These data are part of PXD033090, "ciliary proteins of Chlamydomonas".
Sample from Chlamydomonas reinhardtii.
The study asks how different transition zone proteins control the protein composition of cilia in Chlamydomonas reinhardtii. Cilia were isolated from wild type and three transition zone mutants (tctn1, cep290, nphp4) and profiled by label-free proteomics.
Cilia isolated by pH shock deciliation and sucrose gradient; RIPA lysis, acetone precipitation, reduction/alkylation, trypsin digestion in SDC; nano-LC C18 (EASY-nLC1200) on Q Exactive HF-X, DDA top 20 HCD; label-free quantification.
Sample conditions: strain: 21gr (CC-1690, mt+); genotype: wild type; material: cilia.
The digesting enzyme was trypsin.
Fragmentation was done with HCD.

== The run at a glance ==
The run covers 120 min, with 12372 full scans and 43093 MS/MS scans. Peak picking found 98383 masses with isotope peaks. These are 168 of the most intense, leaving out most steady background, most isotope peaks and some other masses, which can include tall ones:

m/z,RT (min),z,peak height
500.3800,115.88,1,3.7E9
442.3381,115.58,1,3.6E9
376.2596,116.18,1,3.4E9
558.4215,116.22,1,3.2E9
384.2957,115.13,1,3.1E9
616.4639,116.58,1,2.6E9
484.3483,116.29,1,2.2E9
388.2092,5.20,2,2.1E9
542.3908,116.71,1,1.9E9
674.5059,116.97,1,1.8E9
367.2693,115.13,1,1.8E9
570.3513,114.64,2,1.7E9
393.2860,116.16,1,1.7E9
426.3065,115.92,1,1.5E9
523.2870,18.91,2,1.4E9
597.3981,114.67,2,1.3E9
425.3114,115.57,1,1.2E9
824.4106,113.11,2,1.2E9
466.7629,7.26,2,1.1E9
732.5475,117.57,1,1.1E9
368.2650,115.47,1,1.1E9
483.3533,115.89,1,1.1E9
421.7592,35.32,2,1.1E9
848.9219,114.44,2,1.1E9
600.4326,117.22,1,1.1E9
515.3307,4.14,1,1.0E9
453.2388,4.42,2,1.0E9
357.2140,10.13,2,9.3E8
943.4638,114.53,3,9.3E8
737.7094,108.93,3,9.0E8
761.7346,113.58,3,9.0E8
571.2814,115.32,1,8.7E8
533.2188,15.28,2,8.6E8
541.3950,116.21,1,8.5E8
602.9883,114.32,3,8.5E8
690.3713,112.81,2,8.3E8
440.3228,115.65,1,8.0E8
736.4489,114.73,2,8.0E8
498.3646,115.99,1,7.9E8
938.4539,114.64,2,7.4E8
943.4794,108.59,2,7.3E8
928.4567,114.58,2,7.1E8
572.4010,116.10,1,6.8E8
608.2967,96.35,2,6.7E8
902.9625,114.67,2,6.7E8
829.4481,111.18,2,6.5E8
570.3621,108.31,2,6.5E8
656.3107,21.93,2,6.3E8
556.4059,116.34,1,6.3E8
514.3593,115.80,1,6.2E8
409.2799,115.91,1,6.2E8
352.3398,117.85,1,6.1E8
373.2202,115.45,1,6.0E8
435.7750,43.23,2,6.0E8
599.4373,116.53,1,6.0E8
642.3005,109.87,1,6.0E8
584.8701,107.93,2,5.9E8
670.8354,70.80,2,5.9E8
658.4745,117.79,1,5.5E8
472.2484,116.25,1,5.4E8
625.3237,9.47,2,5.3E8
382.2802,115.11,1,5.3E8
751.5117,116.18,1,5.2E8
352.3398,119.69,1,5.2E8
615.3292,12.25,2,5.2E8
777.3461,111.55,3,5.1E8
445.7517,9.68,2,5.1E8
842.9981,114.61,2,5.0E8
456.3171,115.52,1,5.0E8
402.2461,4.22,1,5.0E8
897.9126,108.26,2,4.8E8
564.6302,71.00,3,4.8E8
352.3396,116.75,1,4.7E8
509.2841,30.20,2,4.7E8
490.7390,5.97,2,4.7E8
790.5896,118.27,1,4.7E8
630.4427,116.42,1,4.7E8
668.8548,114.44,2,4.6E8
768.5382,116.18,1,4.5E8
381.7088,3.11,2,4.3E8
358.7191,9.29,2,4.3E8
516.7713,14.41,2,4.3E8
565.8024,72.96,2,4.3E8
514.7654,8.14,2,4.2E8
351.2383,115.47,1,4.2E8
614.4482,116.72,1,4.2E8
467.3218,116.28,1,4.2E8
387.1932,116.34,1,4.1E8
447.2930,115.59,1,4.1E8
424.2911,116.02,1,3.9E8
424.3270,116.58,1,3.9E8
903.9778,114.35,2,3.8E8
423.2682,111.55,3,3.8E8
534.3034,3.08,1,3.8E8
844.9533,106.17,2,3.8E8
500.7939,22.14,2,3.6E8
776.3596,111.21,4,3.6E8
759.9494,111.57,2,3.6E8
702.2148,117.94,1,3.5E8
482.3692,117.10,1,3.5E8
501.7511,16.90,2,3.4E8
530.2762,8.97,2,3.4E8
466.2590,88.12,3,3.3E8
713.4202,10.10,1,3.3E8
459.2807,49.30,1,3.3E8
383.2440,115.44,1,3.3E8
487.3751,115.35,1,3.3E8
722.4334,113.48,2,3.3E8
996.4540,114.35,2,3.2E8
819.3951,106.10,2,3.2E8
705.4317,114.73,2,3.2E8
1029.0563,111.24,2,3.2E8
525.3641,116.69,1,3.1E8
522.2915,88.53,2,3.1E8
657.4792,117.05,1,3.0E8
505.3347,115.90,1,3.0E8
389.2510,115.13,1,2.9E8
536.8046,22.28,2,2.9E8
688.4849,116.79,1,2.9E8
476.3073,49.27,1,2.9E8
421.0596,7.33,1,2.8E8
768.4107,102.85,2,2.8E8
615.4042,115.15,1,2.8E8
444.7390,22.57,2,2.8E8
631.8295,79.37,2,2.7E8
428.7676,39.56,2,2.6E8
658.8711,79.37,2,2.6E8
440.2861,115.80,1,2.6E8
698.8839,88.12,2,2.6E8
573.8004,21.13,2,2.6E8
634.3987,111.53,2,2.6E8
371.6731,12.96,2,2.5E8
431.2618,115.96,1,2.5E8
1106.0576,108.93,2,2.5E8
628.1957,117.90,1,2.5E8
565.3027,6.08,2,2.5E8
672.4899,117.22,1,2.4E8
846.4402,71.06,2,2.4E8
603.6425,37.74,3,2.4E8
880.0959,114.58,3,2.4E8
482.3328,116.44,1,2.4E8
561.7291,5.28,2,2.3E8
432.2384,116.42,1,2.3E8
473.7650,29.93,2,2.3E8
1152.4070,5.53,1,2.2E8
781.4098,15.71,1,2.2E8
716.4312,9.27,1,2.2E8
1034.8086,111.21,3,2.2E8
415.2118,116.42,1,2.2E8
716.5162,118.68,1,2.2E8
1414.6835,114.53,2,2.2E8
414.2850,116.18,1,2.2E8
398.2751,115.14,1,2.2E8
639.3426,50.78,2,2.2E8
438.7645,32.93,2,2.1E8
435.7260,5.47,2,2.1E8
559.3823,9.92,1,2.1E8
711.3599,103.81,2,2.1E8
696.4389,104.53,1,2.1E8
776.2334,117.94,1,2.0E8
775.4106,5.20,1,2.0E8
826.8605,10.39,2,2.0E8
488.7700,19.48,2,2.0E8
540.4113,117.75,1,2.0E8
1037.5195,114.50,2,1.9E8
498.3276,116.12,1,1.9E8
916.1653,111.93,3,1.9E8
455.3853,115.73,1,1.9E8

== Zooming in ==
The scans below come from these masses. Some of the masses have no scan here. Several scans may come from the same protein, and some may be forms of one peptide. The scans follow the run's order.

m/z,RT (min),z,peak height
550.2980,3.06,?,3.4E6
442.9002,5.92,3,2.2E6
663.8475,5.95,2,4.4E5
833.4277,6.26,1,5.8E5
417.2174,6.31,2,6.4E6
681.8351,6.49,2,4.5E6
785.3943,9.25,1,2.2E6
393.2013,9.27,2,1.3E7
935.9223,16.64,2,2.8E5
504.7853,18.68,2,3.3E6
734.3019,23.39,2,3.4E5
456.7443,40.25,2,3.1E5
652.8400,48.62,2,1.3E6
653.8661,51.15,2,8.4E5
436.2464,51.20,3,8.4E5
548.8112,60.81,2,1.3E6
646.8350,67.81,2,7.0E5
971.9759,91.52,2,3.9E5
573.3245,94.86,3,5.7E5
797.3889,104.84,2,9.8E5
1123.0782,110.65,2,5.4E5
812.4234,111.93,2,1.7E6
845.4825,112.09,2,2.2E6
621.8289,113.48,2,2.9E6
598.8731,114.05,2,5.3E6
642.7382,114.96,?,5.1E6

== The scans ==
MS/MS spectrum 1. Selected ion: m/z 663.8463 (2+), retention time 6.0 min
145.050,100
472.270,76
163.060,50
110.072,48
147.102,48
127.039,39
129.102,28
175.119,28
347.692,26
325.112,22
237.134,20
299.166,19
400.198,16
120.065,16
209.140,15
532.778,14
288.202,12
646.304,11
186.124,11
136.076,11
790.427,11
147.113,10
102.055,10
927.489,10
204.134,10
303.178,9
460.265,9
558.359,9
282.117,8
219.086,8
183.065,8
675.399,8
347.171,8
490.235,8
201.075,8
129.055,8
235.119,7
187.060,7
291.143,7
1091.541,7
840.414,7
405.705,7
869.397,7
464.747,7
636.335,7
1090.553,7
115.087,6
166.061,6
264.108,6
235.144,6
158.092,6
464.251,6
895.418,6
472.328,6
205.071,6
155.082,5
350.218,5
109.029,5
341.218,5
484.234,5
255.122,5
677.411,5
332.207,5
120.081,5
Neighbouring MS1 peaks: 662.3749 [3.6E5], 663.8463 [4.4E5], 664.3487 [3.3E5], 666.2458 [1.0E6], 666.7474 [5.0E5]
Best match: YVHHDHLHLR
Certainty: good
From: Cilia- and flagella-associated protein 54 (CFAP54, A8J666)
Annotated peaks: 110.072 = imm H, 175.119 = y_1, 400.198 = b_3, 532.778 = y_8(2+), 288.202 = y_2, 136.076 = imm Y, 790.427 = y_6, 927.489 = y_7, 675.399 = y_5, 235.144 = a_2, 158.092 = y_1-17, 464.251 = y_7(2+)

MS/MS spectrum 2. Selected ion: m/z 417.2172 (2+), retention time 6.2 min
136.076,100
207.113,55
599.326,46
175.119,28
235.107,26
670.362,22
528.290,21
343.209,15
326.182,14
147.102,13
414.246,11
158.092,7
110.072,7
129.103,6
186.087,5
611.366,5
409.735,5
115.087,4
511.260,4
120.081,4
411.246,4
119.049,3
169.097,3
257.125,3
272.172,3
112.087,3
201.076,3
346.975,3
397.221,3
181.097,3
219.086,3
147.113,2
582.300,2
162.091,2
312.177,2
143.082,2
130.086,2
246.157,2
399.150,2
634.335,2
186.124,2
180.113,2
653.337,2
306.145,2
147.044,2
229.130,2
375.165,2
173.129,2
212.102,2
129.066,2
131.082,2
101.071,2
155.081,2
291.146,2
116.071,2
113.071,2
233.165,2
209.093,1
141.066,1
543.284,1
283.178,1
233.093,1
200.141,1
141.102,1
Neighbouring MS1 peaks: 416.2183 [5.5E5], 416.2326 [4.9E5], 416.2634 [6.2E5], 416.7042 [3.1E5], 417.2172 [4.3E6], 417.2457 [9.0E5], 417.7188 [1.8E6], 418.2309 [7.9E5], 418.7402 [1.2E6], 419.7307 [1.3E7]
Best match: YAANAPAR
Certainty: firm
From: Cilia- and flagella-associated protein 54 (CFAP54, A8J666)
Annotated peaks: 136.076 = imm Y, 207.113 = a_2, 599.326 = y_6, 175.119 = y_1, 235.107 = b_2, 670.362 = y_7, 528.290 = y_5, 343.209 = y_3, 326.182 = y_3-17, 414.246 = y_4, 158.092 = y_1-17, 186.087 = AN internal, 115.087 = AA-28 internal, 511.260 = y_5-17, 169.097 = AP internal, 257.125 = AAN internal, 112.087 = imm R-17, 397.221 = y_4-17, 582.300 = y_6-17, 143.082 = AA internal, 246.157 = y_2, 653.337 = y_7-17, 306.145 = b_3, 229.130 = y_2-17, 141.102 = AP-28 internal

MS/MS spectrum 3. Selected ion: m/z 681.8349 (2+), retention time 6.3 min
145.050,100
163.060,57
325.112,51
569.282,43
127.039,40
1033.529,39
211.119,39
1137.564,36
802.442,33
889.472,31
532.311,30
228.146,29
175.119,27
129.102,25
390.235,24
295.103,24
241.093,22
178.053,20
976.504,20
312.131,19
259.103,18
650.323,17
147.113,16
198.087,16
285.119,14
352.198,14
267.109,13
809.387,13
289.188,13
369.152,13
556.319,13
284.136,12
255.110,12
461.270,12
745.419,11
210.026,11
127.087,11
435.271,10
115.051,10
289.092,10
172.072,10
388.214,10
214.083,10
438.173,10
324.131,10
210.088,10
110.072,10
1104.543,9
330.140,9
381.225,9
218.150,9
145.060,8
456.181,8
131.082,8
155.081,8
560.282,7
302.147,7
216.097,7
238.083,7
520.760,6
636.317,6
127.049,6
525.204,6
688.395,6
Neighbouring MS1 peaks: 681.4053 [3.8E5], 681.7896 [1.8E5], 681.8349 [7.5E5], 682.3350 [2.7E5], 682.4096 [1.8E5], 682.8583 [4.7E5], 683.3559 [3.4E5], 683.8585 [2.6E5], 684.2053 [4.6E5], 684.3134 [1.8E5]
Best match: GGGSAGSSGGGVAATAAK
Certainty: firm
From: Cilia- and flagella-associated protein 54 (CFAP54, A8J666)
Annotated peaks: 1033.529 = y_13, 802.442 = y_10, 889.472 = y_11, 532.311 = y_6, 129.102 = y_1-18, 390.235 = y_4, 241.093 = b_4-18, 976.504 = y_12, 312.131 = b_5-18, 259.103 = b_4, 147.113 = y_1, 198.087 = GSA-18 internal, 289.188 = y_3, 369.152 = b_6-18, 461.270 = y_5, 745.419 = y_9, 115.051 = b_2, 172.072 = b_3, 330.140 = b_5, 218.150 = y_2, 456.181 = b_7-18, 302.147 = a_5, 216.097 = GSA internal, 688.395 = y_8

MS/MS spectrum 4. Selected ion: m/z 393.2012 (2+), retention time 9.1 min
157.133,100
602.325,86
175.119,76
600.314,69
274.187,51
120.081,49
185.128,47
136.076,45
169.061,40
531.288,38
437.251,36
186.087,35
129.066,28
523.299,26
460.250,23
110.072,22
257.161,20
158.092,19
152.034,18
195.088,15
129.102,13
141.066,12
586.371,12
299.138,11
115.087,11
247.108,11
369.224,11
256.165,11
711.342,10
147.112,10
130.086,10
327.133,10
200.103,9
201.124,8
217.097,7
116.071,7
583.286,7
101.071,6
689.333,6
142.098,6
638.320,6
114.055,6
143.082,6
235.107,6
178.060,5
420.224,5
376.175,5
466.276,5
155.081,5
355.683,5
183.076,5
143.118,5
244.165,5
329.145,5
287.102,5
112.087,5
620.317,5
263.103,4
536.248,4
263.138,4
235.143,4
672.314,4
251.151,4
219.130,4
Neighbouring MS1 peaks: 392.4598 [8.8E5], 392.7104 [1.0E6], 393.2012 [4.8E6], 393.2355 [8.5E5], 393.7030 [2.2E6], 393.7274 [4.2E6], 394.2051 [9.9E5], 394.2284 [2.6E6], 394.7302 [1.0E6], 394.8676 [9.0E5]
Best match: FDGPPPR
Certainty: good
From: Cilia- and flagella-associated protein 54 (CFAP54, A8J666)
Annotated peaks: 175.119 = y_1, 120.081 = imm F, 523.299 = y_5, 158.092 = y_1-17, 369.224 = y_3, 638.320 = y_6, 235.107 = a_2, 466.276 = y_4, 112.087 = imm R-17, 620.317 = y_6-18, 263.103 = b_2

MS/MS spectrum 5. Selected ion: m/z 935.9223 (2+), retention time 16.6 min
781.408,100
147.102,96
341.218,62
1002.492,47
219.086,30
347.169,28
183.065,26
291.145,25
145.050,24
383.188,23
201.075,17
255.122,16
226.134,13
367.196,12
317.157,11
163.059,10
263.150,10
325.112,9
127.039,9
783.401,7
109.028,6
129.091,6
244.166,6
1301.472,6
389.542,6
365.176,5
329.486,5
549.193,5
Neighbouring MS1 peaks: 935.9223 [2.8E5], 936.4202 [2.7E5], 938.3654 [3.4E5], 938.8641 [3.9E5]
Best match: unknown

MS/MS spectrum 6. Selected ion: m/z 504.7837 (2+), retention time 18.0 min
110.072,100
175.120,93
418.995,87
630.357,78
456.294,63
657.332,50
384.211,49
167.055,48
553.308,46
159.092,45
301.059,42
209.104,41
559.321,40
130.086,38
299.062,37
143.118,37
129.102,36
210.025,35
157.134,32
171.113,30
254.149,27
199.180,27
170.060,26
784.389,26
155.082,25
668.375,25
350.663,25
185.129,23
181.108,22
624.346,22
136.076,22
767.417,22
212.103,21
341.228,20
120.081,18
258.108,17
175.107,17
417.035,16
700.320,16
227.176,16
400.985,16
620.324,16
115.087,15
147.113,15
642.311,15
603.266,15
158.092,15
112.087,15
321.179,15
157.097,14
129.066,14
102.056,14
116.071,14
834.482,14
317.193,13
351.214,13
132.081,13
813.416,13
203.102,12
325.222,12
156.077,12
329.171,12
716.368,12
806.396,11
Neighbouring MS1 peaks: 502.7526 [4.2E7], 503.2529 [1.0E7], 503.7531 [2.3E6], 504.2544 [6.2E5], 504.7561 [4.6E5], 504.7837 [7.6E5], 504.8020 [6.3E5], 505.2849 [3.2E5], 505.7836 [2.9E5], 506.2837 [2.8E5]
Best match: GLAHALEAAR
Certainty: firm
From: Cilia- and flagella-associated protein 54 (CFAP54, A8J666)
Annotated peaks: 110.072 = imm H, 175.120 = y_1, 630.357 = y_6, 384.211 = y_7(2+), 559.321 = y_5, 143.118 = a_2, 171.113 = b_2, 767.417 = y_7, 158.092 = y_1-17, 112.087 = imm R-17, 102.056 = imm E, 317.193 = y_3
Likely co-fragmented peptide: LARPDAPLR, 2+, precursor 504.80. Ions: 185.129 = b_2, 341.228 = b_3, 456.294 = y_4, 553.308 = b_5, 624.346 = b_6, 668.375 = y_6, 834.482 = b_8

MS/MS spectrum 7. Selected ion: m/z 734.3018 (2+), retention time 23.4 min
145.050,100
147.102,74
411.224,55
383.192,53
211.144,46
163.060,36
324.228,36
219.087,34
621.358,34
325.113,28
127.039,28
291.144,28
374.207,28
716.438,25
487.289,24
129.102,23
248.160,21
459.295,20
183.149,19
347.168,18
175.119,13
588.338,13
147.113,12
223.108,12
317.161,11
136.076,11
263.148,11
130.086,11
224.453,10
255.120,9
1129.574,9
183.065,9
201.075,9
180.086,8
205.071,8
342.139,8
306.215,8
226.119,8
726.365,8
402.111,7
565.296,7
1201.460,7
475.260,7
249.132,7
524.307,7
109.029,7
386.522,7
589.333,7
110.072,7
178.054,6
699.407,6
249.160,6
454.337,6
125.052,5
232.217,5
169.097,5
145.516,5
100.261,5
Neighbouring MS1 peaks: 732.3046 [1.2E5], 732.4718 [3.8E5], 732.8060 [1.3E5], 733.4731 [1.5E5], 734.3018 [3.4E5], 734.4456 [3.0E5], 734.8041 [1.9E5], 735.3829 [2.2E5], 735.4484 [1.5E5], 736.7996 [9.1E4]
Best match: not identified

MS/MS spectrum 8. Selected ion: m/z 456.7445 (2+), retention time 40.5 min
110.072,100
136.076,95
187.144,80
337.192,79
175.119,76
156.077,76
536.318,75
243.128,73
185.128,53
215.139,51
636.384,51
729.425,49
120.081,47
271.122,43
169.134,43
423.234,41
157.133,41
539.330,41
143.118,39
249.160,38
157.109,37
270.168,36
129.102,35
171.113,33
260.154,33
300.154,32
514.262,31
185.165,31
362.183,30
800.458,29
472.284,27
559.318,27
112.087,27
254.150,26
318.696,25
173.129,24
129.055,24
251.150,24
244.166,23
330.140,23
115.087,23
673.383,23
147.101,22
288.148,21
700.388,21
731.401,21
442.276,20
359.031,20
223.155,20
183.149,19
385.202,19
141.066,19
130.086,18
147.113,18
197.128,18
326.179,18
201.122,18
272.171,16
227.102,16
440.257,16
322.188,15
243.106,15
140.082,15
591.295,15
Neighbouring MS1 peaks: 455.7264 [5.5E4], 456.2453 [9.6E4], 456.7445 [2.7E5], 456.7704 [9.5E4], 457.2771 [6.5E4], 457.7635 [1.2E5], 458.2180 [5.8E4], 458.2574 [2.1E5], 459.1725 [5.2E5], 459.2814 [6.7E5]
Best match: ADLVALSSH
Certainty: fair
From: Cilia- and flagella-associated protein 54 (CFAP54, A8J666), if the peptide is right
Annotated peaks: 110.072 = imm H, 156.077 = y_1, 300.154 = b_3, 514.262 = y_5, 330.140 = y_3, 243.106 = y_2

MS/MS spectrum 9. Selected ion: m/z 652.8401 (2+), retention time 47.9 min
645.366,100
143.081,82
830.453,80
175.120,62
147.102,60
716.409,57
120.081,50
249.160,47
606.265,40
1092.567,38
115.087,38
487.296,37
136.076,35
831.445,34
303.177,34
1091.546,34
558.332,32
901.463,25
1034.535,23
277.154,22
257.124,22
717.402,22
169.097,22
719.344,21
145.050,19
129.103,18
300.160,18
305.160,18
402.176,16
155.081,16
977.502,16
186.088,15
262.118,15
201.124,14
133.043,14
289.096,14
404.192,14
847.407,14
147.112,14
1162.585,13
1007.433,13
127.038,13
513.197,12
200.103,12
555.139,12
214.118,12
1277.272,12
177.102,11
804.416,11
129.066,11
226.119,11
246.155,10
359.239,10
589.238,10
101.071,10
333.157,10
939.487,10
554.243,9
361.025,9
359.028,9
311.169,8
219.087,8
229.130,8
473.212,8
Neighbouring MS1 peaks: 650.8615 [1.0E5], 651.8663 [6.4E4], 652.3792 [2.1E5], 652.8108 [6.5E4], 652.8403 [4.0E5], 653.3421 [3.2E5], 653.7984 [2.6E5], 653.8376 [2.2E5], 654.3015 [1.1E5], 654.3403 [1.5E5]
Best match: AAAGGFNASAGALAR
Certainty: firm
From: Cilia- and flagella-associated protein 54 (CFAP54, A8J666)
Annotated peaks: 645.366 = y_7, 143.081 = b_2, 830.453 = y_9, 175.120 = y_1, 716.409 = y_8, 120.081 = imm F, 115.087 = a_2, 487.296 = y_5, 1091.546 = y_12, 558.332 = y_6, 1034.535 = y_11, 257.124 = AAGG internal, 977.502 = y_10, 186.088 = NA internal, 262.118 = FN internal, 1162.585 = y_13, 200.103 = AAG internal, 214.118 = b_3, 129.066 = AG internal, 246.155 = y_2, 359.239 = y_3, 101.071 = AG-28 internal, 333.157 = FNA internal, 229.130 = y_2-17

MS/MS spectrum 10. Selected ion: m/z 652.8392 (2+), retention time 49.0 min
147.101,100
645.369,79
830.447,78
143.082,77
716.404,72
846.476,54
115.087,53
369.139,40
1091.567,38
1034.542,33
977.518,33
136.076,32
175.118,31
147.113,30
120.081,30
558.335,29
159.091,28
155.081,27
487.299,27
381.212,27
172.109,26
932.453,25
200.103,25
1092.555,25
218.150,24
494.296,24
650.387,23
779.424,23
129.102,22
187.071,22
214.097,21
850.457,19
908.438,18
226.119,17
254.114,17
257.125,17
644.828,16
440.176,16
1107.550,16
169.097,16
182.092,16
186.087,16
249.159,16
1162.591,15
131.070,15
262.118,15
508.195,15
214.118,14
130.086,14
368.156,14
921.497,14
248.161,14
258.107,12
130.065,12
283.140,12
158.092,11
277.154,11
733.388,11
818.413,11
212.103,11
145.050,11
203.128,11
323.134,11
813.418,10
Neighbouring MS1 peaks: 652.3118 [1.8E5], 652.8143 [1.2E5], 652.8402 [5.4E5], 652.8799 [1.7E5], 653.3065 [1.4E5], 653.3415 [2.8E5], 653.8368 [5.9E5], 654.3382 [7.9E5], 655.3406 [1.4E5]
Same precursor as scan 9. Recurring here: scan 9's y_6, y_7, y_8, y_9, y_10, y_11, y_12 and y_13.
Best match: AAAGGFNASAGALAR
Certainty: firm
From: Cilia- and flagella-associated protein 54 (CFAP54, A8J666)
Annotated peaks: 645.369 = y_7, 830.447 = y_9, 143.082 = b_2, 716.404 = y_8, 115.087 = a_2, 1091.567 = y_12, 1034.542 = y_11, 977.518 = y_10, 175.118 = y_1, 120.081 = imm F, 558.335 = y_6, 487.299 = y_5, 257.125 = AAGG internal, 186.087 = AGG internal, 1162.591 = y_13, 262.118 = GGF internal, 214.118 = b_3, 158.092 = y_1-17, 813.418 = y_9-17
Likely co-fragmented peptide: QAADAAEGVLYAK, 2+, precursor 653.84. Ions: 147.113 = y_1, 200.103 = b_2, 218.150 = y_2, 381.212 = y_3, 494.296 = y_4, 650.387 = y_6, 779.424 = y_7

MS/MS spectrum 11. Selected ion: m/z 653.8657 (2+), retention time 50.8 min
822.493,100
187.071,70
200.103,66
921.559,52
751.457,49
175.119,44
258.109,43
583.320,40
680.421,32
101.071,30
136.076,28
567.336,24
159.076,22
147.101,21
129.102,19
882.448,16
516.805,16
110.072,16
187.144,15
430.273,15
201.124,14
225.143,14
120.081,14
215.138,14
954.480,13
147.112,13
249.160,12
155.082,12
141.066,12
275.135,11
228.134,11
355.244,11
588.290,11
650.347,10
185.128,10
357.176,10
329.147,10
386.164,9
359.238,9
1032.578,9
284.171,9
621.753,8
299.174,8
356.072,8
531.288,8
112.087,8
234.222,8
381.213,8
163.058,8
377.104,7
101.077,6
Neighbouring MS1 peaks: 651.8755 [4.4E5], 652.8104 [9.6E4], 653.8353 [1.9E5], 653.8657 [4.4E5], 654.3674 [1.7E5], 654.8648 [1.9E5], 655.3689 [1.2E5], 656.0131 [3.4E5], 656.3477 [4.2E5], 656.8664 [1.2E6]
Best match: GEAQVAALHAALR
Certainty: firm
From: Cilia- and flagella-associated protein 54 (CFAP54, A8J666)
Annotated peaks: 822.493 = y_8, 187.071 = b_2, 200.103 = AQ internal, 921.559 = y_9, 751.457 = y_7, 175.119 = y_1, 258.109 = b_3, 680.421 = y_6, 101.071 = imm Q, 567.336 = y_5, 159.076 = a_2, 516.805 = y_10-17(2+), 110.072 = imm H, 430.273 = y_4, 228.134 = QV internal, 185.128 = AL internal, 329.147 = EAQ internal, 386.164 = b_4, 359.238 = y_3, 299.174 = AQV internal, 112.087 = imm R-17

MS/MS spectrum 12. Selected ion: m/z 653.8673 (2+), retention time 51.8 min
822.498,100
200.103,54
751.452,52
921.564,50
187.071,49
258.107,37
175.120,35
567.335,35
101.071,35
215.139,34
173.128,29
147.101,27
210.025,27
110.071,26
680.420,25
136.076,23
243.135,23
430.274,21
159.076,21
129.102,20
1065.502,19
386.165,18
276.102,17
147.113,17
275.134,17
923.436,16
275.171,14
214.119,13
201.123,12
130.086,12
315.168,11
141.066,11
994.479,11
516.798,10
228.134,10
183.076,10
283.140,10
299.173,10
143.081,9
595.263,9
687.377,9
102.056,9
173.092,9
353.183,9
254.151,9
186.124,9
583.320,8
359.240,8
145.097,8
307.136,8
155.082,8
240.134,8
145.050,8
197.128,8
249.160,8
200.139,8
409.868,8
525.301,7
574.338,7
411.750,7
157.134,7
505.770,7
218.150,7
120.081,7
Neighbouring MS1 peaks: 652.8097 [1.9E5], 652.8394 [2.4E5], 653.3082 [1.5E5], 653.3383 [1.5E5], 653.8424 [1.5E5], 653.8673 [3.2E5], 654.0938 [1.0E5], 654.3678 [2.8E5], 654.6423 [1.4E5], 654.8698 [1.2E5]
Same precursor as scan 11. Shared peaks include scan 11's y_1, y_3, y_4, y_5, y_6, y_7, y_8 and y_9.
Best match: GEAQVAALHAALR
Certainty: firm
From: Cilia- and flagella-associated protein 54 (CFAP54, A8J666)
Annotated peaks: 822.498 = y_8, 200.103 = AQ internal, 751.452 = y_7, 921.564 = y_9, 187.071 = b_2, 258.107 = b_3, 175.120 = y_1, 567.335 = y_5, 101.071 = imm Q, 110.071 = imm H, 680.420 = y_6, 430.274 = y_4, 159.076 = a_2, 386.165 = b_4, 516.798 = y_10-17(2+), 228.134 = QV internal, 299.173 = AQV internal, 143.081 = AA internal, 102.056 = imm E, 359.240 = y_3, 200.139 = QV-28 internal, 411.750 = y_8(2+)

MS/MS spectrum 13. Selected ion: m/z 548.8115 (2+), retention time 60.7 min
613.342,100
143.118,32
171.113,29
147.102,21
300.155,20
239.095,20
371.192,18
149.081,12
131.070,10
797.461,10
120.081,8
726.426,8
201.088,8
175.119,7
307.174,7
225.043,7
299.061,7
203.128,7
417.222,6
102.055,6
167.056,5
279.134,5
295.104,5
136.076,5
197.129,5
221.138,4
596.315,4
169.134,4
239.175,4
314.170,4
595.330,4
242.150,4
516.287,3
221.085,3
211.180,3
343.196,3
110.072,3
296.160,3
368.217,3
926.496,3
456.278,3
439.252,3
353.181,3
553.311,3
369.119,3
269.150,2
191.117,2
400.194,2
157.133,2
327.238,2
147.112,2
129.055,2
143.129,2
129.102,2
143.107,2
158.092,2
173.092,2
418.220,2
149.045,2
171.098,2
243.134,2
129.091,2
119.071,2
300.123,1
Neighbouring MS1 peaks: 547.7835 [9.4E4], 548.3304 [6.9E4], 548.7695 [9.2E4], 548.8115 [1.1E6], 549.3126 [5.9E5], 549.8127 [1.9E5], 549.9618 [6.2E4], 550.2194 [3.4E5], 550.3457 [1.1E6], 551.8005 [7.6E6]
Best match: GLEALPVGGGAR
Certainty: firm
From: Cilia- and flagella-associated protein 54 (CFAP54, A8J666)
Annotated peaks: 613.342 = y_7, 143.118 = a_2, 171.113 = b_2, 300.155 = b_3, 371.192 = b_4, 797.461 = y_9, 726.426 = y_8, 201.088 = EA internal, 175.119 = y_1, 307.174 = y_7(2+), 417.222 = y_5, 102.055 = imm E, 197.129 = PV internal, 596.315 = y_7-17, 169.134 = PV-28 internal, 314.170 = LEA internal, 516.287 = y_6, 343.196 = a_4, 296.160 = LEA-18 internal, 353.181 = b_4-18, 400.194 = y_5-17, 158.092 = y_1-17, 173.092 = EA-28 internal, 243.134 = LE internal

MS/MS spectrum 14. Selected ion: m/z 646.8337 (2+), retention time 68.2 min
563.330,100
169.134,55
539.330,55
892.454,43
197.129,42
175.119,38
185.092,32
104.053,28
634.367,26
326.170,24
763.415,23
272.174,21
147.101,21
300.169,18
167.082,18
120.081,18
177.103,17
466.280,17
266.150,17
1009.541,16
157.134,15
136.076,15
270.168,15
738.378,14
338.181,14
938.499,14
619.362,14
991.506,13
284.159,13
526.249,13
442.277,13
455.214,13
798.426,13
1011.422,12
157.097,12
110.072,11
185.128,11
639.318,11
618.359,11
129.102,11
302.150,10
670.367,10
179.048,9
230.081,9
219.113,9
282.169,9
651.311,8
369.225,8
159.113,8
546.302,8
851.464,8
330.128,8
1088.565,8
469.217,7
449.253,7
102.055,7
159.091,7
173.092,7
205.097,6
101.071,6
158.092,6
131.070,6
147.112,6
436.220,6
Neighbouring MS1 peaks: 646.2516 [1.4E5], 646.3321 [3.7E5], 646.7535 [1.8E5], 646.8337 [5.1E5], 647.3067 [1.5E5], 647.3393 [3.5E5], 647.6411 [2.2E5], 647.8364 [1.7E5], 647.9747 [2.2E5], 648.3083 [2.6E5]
Best match: GFPVEEAPPPPR
Certainty: firm
From: Cilia- and flagella-associated protein 54 (CFAP54, A8J666)
Annotated peaks: 563.330 = y_5, 892.454 = y_8, 175.119 = y_1, 634.367 = y_6, 326.170 = PVE internal, 763.415 = y_7, 272.174 = y_2, 120.081 = imm F, 177.103 = a_2, 466.280 = y_4, 266.150 = APP internal, 526.249 = PVEEA internal, 455.214 = PVEE internal, 302.150 = b_3, 369.225 = y_3, 546.302 = y_5-17, 330.128 = EEA internal, 1088.565 = y_10, 449.253 = y_4-17, 102.055 = imm E, 205.097 = b_2, 158.092 = y_1-17

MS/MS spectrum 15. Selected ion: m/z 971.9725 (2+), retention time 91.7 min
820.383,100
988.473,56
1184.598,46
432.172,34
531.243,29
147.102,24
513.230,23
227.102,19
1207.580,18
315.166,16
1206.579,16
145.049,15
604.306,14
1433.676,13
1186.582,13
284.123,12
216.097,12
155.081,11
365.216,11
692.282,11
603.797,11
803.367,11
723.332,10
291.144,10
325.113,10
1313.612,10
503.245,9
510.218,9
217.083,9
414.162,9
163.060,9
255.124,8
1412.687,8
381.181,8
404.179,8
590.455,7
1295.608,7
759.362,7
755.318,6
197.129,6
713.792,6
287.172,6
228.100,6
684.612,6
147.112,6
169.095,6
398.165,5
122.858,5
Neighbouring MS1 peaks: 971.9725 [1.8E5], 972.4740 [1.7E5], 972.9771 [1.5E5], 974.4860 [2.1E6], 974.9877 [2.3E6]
Best match: DTSGAVVEPVPAPPYDNSK
Certainty: firm
From: Cilia- and flagella-associated protein 54 (CFAP54, A8J666)
Annotated peaks: 820.383 = y_7, 988.473 = y_9, 1184.598 = y_11, 432.172 = b_5, 531.243 = b_6, 513.230 = b_6-18, 227.102 = EP internal, 315.166 = SGAV internal, 216.097 = SGA internal, 365.216 = PVPA internal, 803.367 = y_7-17, 723.332 = y_6, 1313.612 = y_12, 503.245 = a_6, 217.083 = b_2, 414.162 = b_5-18, 1412.687 = y_13, 404.179 = a_5, 1295.608 = y_12-18, 759.362 = b_8, 197.129 = PV internal, 147.112 = y_1

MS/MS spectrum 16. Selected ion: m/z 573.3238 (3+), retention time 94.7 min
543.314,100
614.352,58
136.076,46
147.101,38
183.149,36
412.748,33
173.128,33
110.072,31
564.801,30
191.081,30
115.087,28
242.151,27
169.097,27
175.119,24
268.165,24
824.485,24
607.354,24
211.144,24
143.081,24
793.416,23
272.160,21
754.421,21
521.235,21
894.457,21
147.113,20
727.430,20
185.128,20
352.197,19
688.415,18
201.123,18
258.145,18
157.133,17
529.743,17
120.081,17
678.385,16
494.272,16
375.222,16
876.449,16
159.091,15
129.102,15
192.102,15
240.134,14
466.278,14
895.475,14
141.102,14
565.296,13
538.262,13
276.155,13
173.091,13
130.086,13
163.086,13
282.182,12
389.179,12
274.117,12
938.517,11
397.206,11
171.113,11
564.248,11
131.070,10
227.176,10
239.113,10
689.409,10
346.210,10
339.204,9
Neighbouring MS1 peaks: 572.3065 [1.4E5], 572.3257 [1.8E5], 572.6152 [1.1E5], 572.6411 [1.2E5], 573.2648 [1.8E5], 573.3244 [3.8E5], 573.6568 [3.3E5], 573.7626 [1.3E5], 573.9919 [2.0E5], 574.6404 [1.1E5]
Best match: AALTHIADTPLAPAVEK
Certainty: firm
From: Cilia- and flagella-associated protein 54 (CFAP54, A8J666)
Annotated peaks: 543.314 = y_5, 614.352 = y_6, 183.149 = PL-28 internal, 412.748 = y_8(2+), 110.072 = imm H, 115.087 = a_2, 169.097 = AP internal, 268.165 = PAV internal, 824.485 = y_8, 607.354 = b_6, 211.144 = PL internal, 143.081 = b_2, 793.416 = b_8, 272.160 = y_5(2+), 894.457 = b_9, 147.113 = y_1, 727.430 = y_7, 185.128 = AL internal, 352.197 = LTH internal, 258.145 = y_2-18, 157.133 = AL-28 internal, 678.385 = b_7, 494.272 = b_5, 375.222 = y_3, 876.449 = b_9-18, 129.102 = y_1-18, 240.134 = APA internal, 466.278 = a_5, 141.102 = AP-28 internal, 276.155 = y_2, 130.086 = y_1-17, 282.182 = PLA internal, 397.206 = b_8(2+), 171.113 = AV internal, 239.113 = TH internal, 339.204 = b_4-18

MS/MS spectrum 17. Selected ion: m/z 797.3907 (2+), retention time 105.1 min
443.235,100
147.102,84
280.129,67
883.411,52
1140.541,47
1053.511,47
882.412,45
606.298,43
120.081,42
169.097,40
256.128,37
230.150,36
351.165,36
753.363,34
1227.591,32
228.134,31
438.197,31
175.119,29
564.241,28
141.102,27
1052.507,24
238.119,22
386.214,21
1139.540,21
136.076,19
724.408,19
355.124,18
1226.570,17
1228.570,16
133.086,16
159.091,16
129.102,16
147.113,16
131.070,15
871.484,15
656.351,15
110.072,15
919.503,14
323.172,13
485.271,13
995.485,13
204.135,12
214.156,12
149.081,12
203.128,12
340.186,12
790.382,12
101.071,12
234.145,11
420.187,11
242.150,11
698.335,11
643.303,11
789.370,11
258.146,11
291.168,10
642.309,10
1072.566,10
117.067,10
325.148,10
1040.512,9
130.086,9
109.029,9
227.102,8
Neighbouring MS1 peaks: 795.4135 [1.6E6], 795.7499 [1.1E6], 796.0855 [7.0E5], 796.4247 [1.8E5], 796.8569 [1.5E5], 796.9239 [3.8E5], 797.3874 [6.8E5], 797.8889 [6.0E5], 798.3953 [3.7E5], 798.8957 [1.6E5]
Best match: QAPASSGIEFYGPNR
Certainty: firm
From: Chlorophyll a-b binding protein, chloroplastic (LhcII-1.3, Q93WL4)
Annotated peaks: 443.235 = y_4, 280.129 = b_3-17, 882.412 = y_7, 606.298 = y_5, 120.081 = imm F, 256.128 = PAS internal, 351.165 = b_4-17, 753.363 = y_6, 438.197 = b_5-17, 175.119 = y_1, 1052.507 = y_9, 238.119 = PAS-18 internal, 386.214 = y_3, 1139.540 = y_10, 136.076 = imm Y, 1226.570 = y_11, 995.485 = y_8, 101.071 = a_1, 258.146 = SGI internal

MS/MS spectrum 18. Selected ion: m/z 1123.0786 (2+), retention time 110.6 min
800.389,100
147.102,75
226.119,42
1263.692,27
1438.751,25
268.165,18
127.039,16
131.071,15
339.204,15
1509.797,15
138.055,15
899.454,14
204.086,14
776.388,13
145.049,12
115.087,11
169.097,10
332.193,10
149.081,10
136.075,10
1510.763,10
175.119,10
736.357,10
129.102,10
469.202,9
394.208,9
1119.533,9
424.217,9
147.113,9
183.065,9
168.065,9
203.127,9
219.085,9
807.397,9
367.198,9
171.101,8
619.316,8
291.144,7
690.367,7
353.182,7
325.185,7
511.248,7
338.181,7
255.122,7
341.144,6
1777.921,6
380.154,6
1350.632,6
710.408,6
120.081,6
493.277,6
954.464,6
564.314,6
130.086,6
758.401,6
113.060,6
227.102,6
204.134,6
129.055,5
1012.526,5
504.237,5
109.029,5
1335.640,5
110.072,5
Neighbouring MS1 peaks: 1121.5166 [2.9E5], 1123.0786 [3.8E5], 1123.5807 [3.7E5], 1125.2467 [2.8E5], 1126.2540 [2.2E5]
Best match: GDAPQPAVAPESILVPAGAGDAGGK
Certainty: good
From: Cilia- and flagella-associated protein 54 (CFAP54, A8J666)
Annotated peaks: 800.389 = y_10, 226.119 = PAG internal, 1438.751 = y_16, 268.165 = PAV internal, 339.204 = PAVA internal, 1509.797 = y_17, 899.454 = y_11, 332.193 = y_4, 736.357 = b_8, 129.102 = y_1-18, 469.202 = b_5, 394.208 = APQP internal, 147.113 = y_1, 807.397 = b_9, 325.185 = VPAG internal, 341.144 = b_4, 493.277 = PQPAV internal, 564.314 = PQPAVA internal, 130.086 = y_1-17, 204.134 = y_2, 1012.526 = y_12, 504.237 = y_6

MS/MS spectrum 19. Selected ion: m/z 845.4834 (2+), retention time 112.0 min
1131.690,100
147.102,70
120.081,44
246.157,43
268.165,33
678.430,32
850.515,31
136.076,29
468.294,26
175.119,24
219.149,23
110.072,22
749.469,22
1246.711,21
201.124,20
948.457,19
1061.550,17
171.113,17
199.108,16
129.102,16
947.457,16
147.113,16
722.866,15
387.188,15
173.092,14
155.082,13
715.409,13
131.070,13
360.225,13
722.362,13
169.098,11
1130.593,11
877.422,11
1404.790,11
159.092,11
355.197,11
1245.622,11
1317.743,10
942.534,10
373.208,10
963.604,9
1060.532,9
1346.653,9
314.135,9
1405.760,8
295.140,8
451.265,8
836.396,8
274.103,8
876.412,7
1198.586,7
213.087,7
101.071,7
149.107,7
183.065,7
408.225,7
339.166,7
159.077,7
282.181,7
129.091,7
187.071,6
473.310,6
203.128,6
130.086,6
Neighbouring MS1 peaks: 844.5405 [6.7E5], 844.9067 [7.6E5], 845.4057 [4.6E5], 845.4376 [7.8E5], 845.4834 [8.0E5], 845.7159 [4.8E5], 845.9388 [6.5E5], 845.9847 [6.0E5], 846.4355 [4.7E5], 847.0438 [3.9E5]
Best match: ATLSADPALTAPLPPVR
Certainty: firm
From: Cilia- and flagella-associated protein 54 (CFAP54, A8J666)
Annotated peaks: 1131.690 = y_11, 268.165 = b_3-18, 678.430 = y_6, 850.515 = y_8, 468.294 = y_4, 175.119 = y_1, 749.469 = y_7, 1246.711 = y_12, 387.188 = LSAD internal, 173.092 = b_2, 155.082 = b_2-18, 1404.790 = y_14, 355.197 = b_4-18, 1317.743 = y_13, 373.208 = b_4, 963.604 = y_9, 451.265 = y_4-17, 274.103 = SAD internal, 282.181 = PAL internal

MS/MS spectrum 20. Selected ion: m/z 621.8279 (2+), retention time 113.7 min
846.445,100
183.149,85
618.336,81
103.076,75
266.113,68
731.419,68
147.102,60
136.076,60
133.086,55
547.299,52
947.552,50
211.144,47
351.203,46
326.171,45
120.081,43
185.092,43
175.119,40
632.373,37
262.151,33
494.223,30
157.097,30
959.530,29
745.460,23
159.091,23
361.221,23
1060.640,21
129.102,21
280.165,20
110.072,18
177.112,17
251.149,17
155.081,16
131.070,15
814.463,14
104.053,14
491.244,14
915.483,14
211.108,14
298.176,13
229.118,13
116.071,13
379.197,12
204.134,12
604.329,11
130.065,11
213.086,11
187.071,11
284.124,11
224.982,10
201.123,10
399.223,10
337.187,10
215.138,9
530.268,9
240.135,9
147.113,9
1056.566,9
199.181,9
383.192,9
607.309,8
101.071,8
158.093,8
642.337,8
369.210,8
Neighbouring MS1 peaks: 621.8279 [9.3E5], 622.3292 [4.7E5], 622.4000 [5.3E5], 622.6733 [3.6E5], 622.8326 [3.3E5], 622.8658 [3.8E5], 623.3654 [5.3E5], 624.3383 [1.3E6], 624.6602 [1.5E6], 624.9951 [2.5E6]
Best match: EGPLDLAWVSR
Certainty: firm
From: Cilia- and flagella-associated protein 54 (CFAP54, A8J666)
Annotated peaks: 846.445 = y_7, 618.336 = y_5, 266.113 = b_3-18, 731.419 = y_6, 547.299 = y_4, 326.171 = PLD internal, 175.119 = y_1, 262.151 = y_2, 494.223 = b_5-18, 959.530 = y_8, 159.091 = imm W, 361.221 = y_3, 379.197 = b_4-18, 187.071 = b_2, 284.124 = b_3, 530.268 = y_4-17, 383.192 = GPLD internal, 607.309 = b_6-18, 158.093 = y_1-17

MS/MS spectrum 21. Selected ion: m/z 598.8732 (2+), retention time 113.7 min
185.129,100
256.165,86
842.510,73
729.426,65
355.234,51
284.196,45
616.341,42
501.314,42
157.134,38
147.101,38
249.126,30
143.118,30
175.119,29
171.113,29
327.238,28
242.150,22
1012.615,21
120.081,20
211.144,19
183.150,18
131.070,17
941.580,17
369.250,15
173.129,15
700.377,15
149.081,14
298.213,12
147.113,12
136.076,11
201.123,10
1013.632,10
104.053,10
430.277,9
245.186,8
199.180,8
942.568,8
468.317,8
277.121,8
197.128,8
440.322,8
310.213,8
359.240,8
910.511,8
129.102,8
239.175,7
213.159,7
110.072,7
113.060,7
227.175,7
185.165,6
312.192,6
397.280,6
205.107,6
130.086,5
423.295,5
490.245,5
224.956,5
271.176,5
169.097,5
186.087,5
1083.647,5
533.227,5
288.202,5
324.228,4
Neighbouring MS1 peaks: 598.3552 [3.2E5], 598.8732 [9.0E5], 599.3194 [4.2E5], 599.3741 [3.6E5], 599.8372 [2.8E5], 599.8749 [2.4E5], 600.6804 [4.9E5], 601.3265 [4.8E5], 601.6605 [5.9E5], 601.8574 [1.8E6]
Best match: LAAVLLDAAALR
Certainty: firm
From: Cilia- and flagella-associated protein 54 (CFAP54, A8J666)
Annotated peaks: 185.129 = b_2, 256.165 = b_3, 842.510 = y_8, 729.426 = y_7, 355.234 = b_4, 284.196 = AVL internal, 616.341 = y_6, 501.314 = y_5, 157.134 = a_2, 143.118 = AV-28 internal, 175.119 = y_1, 171.113 = AV internal, 327.238 = a_4, 242.150 = AAV internal, 1012.615 = y_10, 941.580 = y_9, 430.277 = y_4, 199.180 = LL-28 internal, 468.317 = b_5, 440.322 = a_5, 359.240 = y_3, 213.159 = VL internal, 227.175 = LL internal, 185.165 = VL-28 internal, 397.280 = AVLL internal, 271.176 = y_2-17, 1083.647 = y_11, 288.202 = y_2

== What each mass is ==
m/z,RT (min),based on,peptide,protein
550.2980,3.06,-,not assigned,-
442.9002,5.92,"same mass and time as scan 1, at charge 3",YVHHDHLHLR,CFAP54
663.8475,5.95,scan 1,YVHHDHLHLR,CFAP54
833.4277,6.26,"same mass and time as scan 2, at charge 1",YAANAPAR,CFAP54
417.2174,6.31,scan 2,YAANAPAR,CFAP54
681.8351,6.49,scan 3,GGGSAGSSGGGVAATAAK,CFAP54
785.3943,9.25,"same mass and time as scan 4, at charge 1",FDGPPPR,CFAP54
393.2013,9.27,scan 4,FDGPPPR,CFAP54
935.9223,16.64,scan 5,not assigned,-
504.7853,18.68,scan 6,GLAHALEAAR,CFAP54
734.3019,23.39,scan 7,not assigned,-
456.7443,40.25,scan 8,ADLVALSSH (uncertain),"CFAP54, if the peptide is right"
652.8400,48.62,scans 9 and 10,AAAGGFNASAGALAR,CFAP54
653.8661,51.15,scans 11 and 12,GEAQVAALHAALR,CFAP54
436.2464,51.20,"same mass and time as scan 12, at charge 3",GEAQVAALHAALR,CFAP54
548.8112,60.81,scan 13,GLEALPVGGGAR,CFAP54
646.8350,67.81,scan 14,GFPVEEAPPPPR,CFAP54
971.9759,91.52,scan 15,DTSGAVVEPVPAPPYDNSK,CFAP54
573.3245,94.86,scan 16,AALTHIADTPLAPAVEK,CFAP54
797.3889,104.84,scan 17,QAPASSGIEFYGPNR,LhcII-1.3
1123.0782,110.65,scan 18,GDAPQPAVAPESILVPAGAGDAGGK,CFAP54
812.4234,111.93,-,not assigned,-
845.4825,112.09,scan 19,ATLSADPALTAPLPPVR,CFAP54
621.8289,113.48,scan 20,EGPLDLAWVSR,CFAP54
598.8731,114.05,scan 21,LAAVLLDAAALR,CFAP54
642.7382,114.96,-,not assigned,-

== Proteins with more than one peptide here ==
- Scans 1, 2, 3, 4, 6, 9, 10, 11, 12, 13, 14, 15, 16, 18, 19, 20 and 21: 15 peptides of Cilia- and flagella-associated protein 54 (CFAP54, A8J666). These scans cover residues 1384-1391, 1488-1504, 1508-1532, 1570-1581, 1630-1636, 1681-1691, 1943-1952, 2097-2115, 2124-2140, 2329-2338, 2460-2471, 2626-2640, 2647-2664, 2826-2837 and 2840-2852 of its 3081 residues. Scan 8 may belong here too.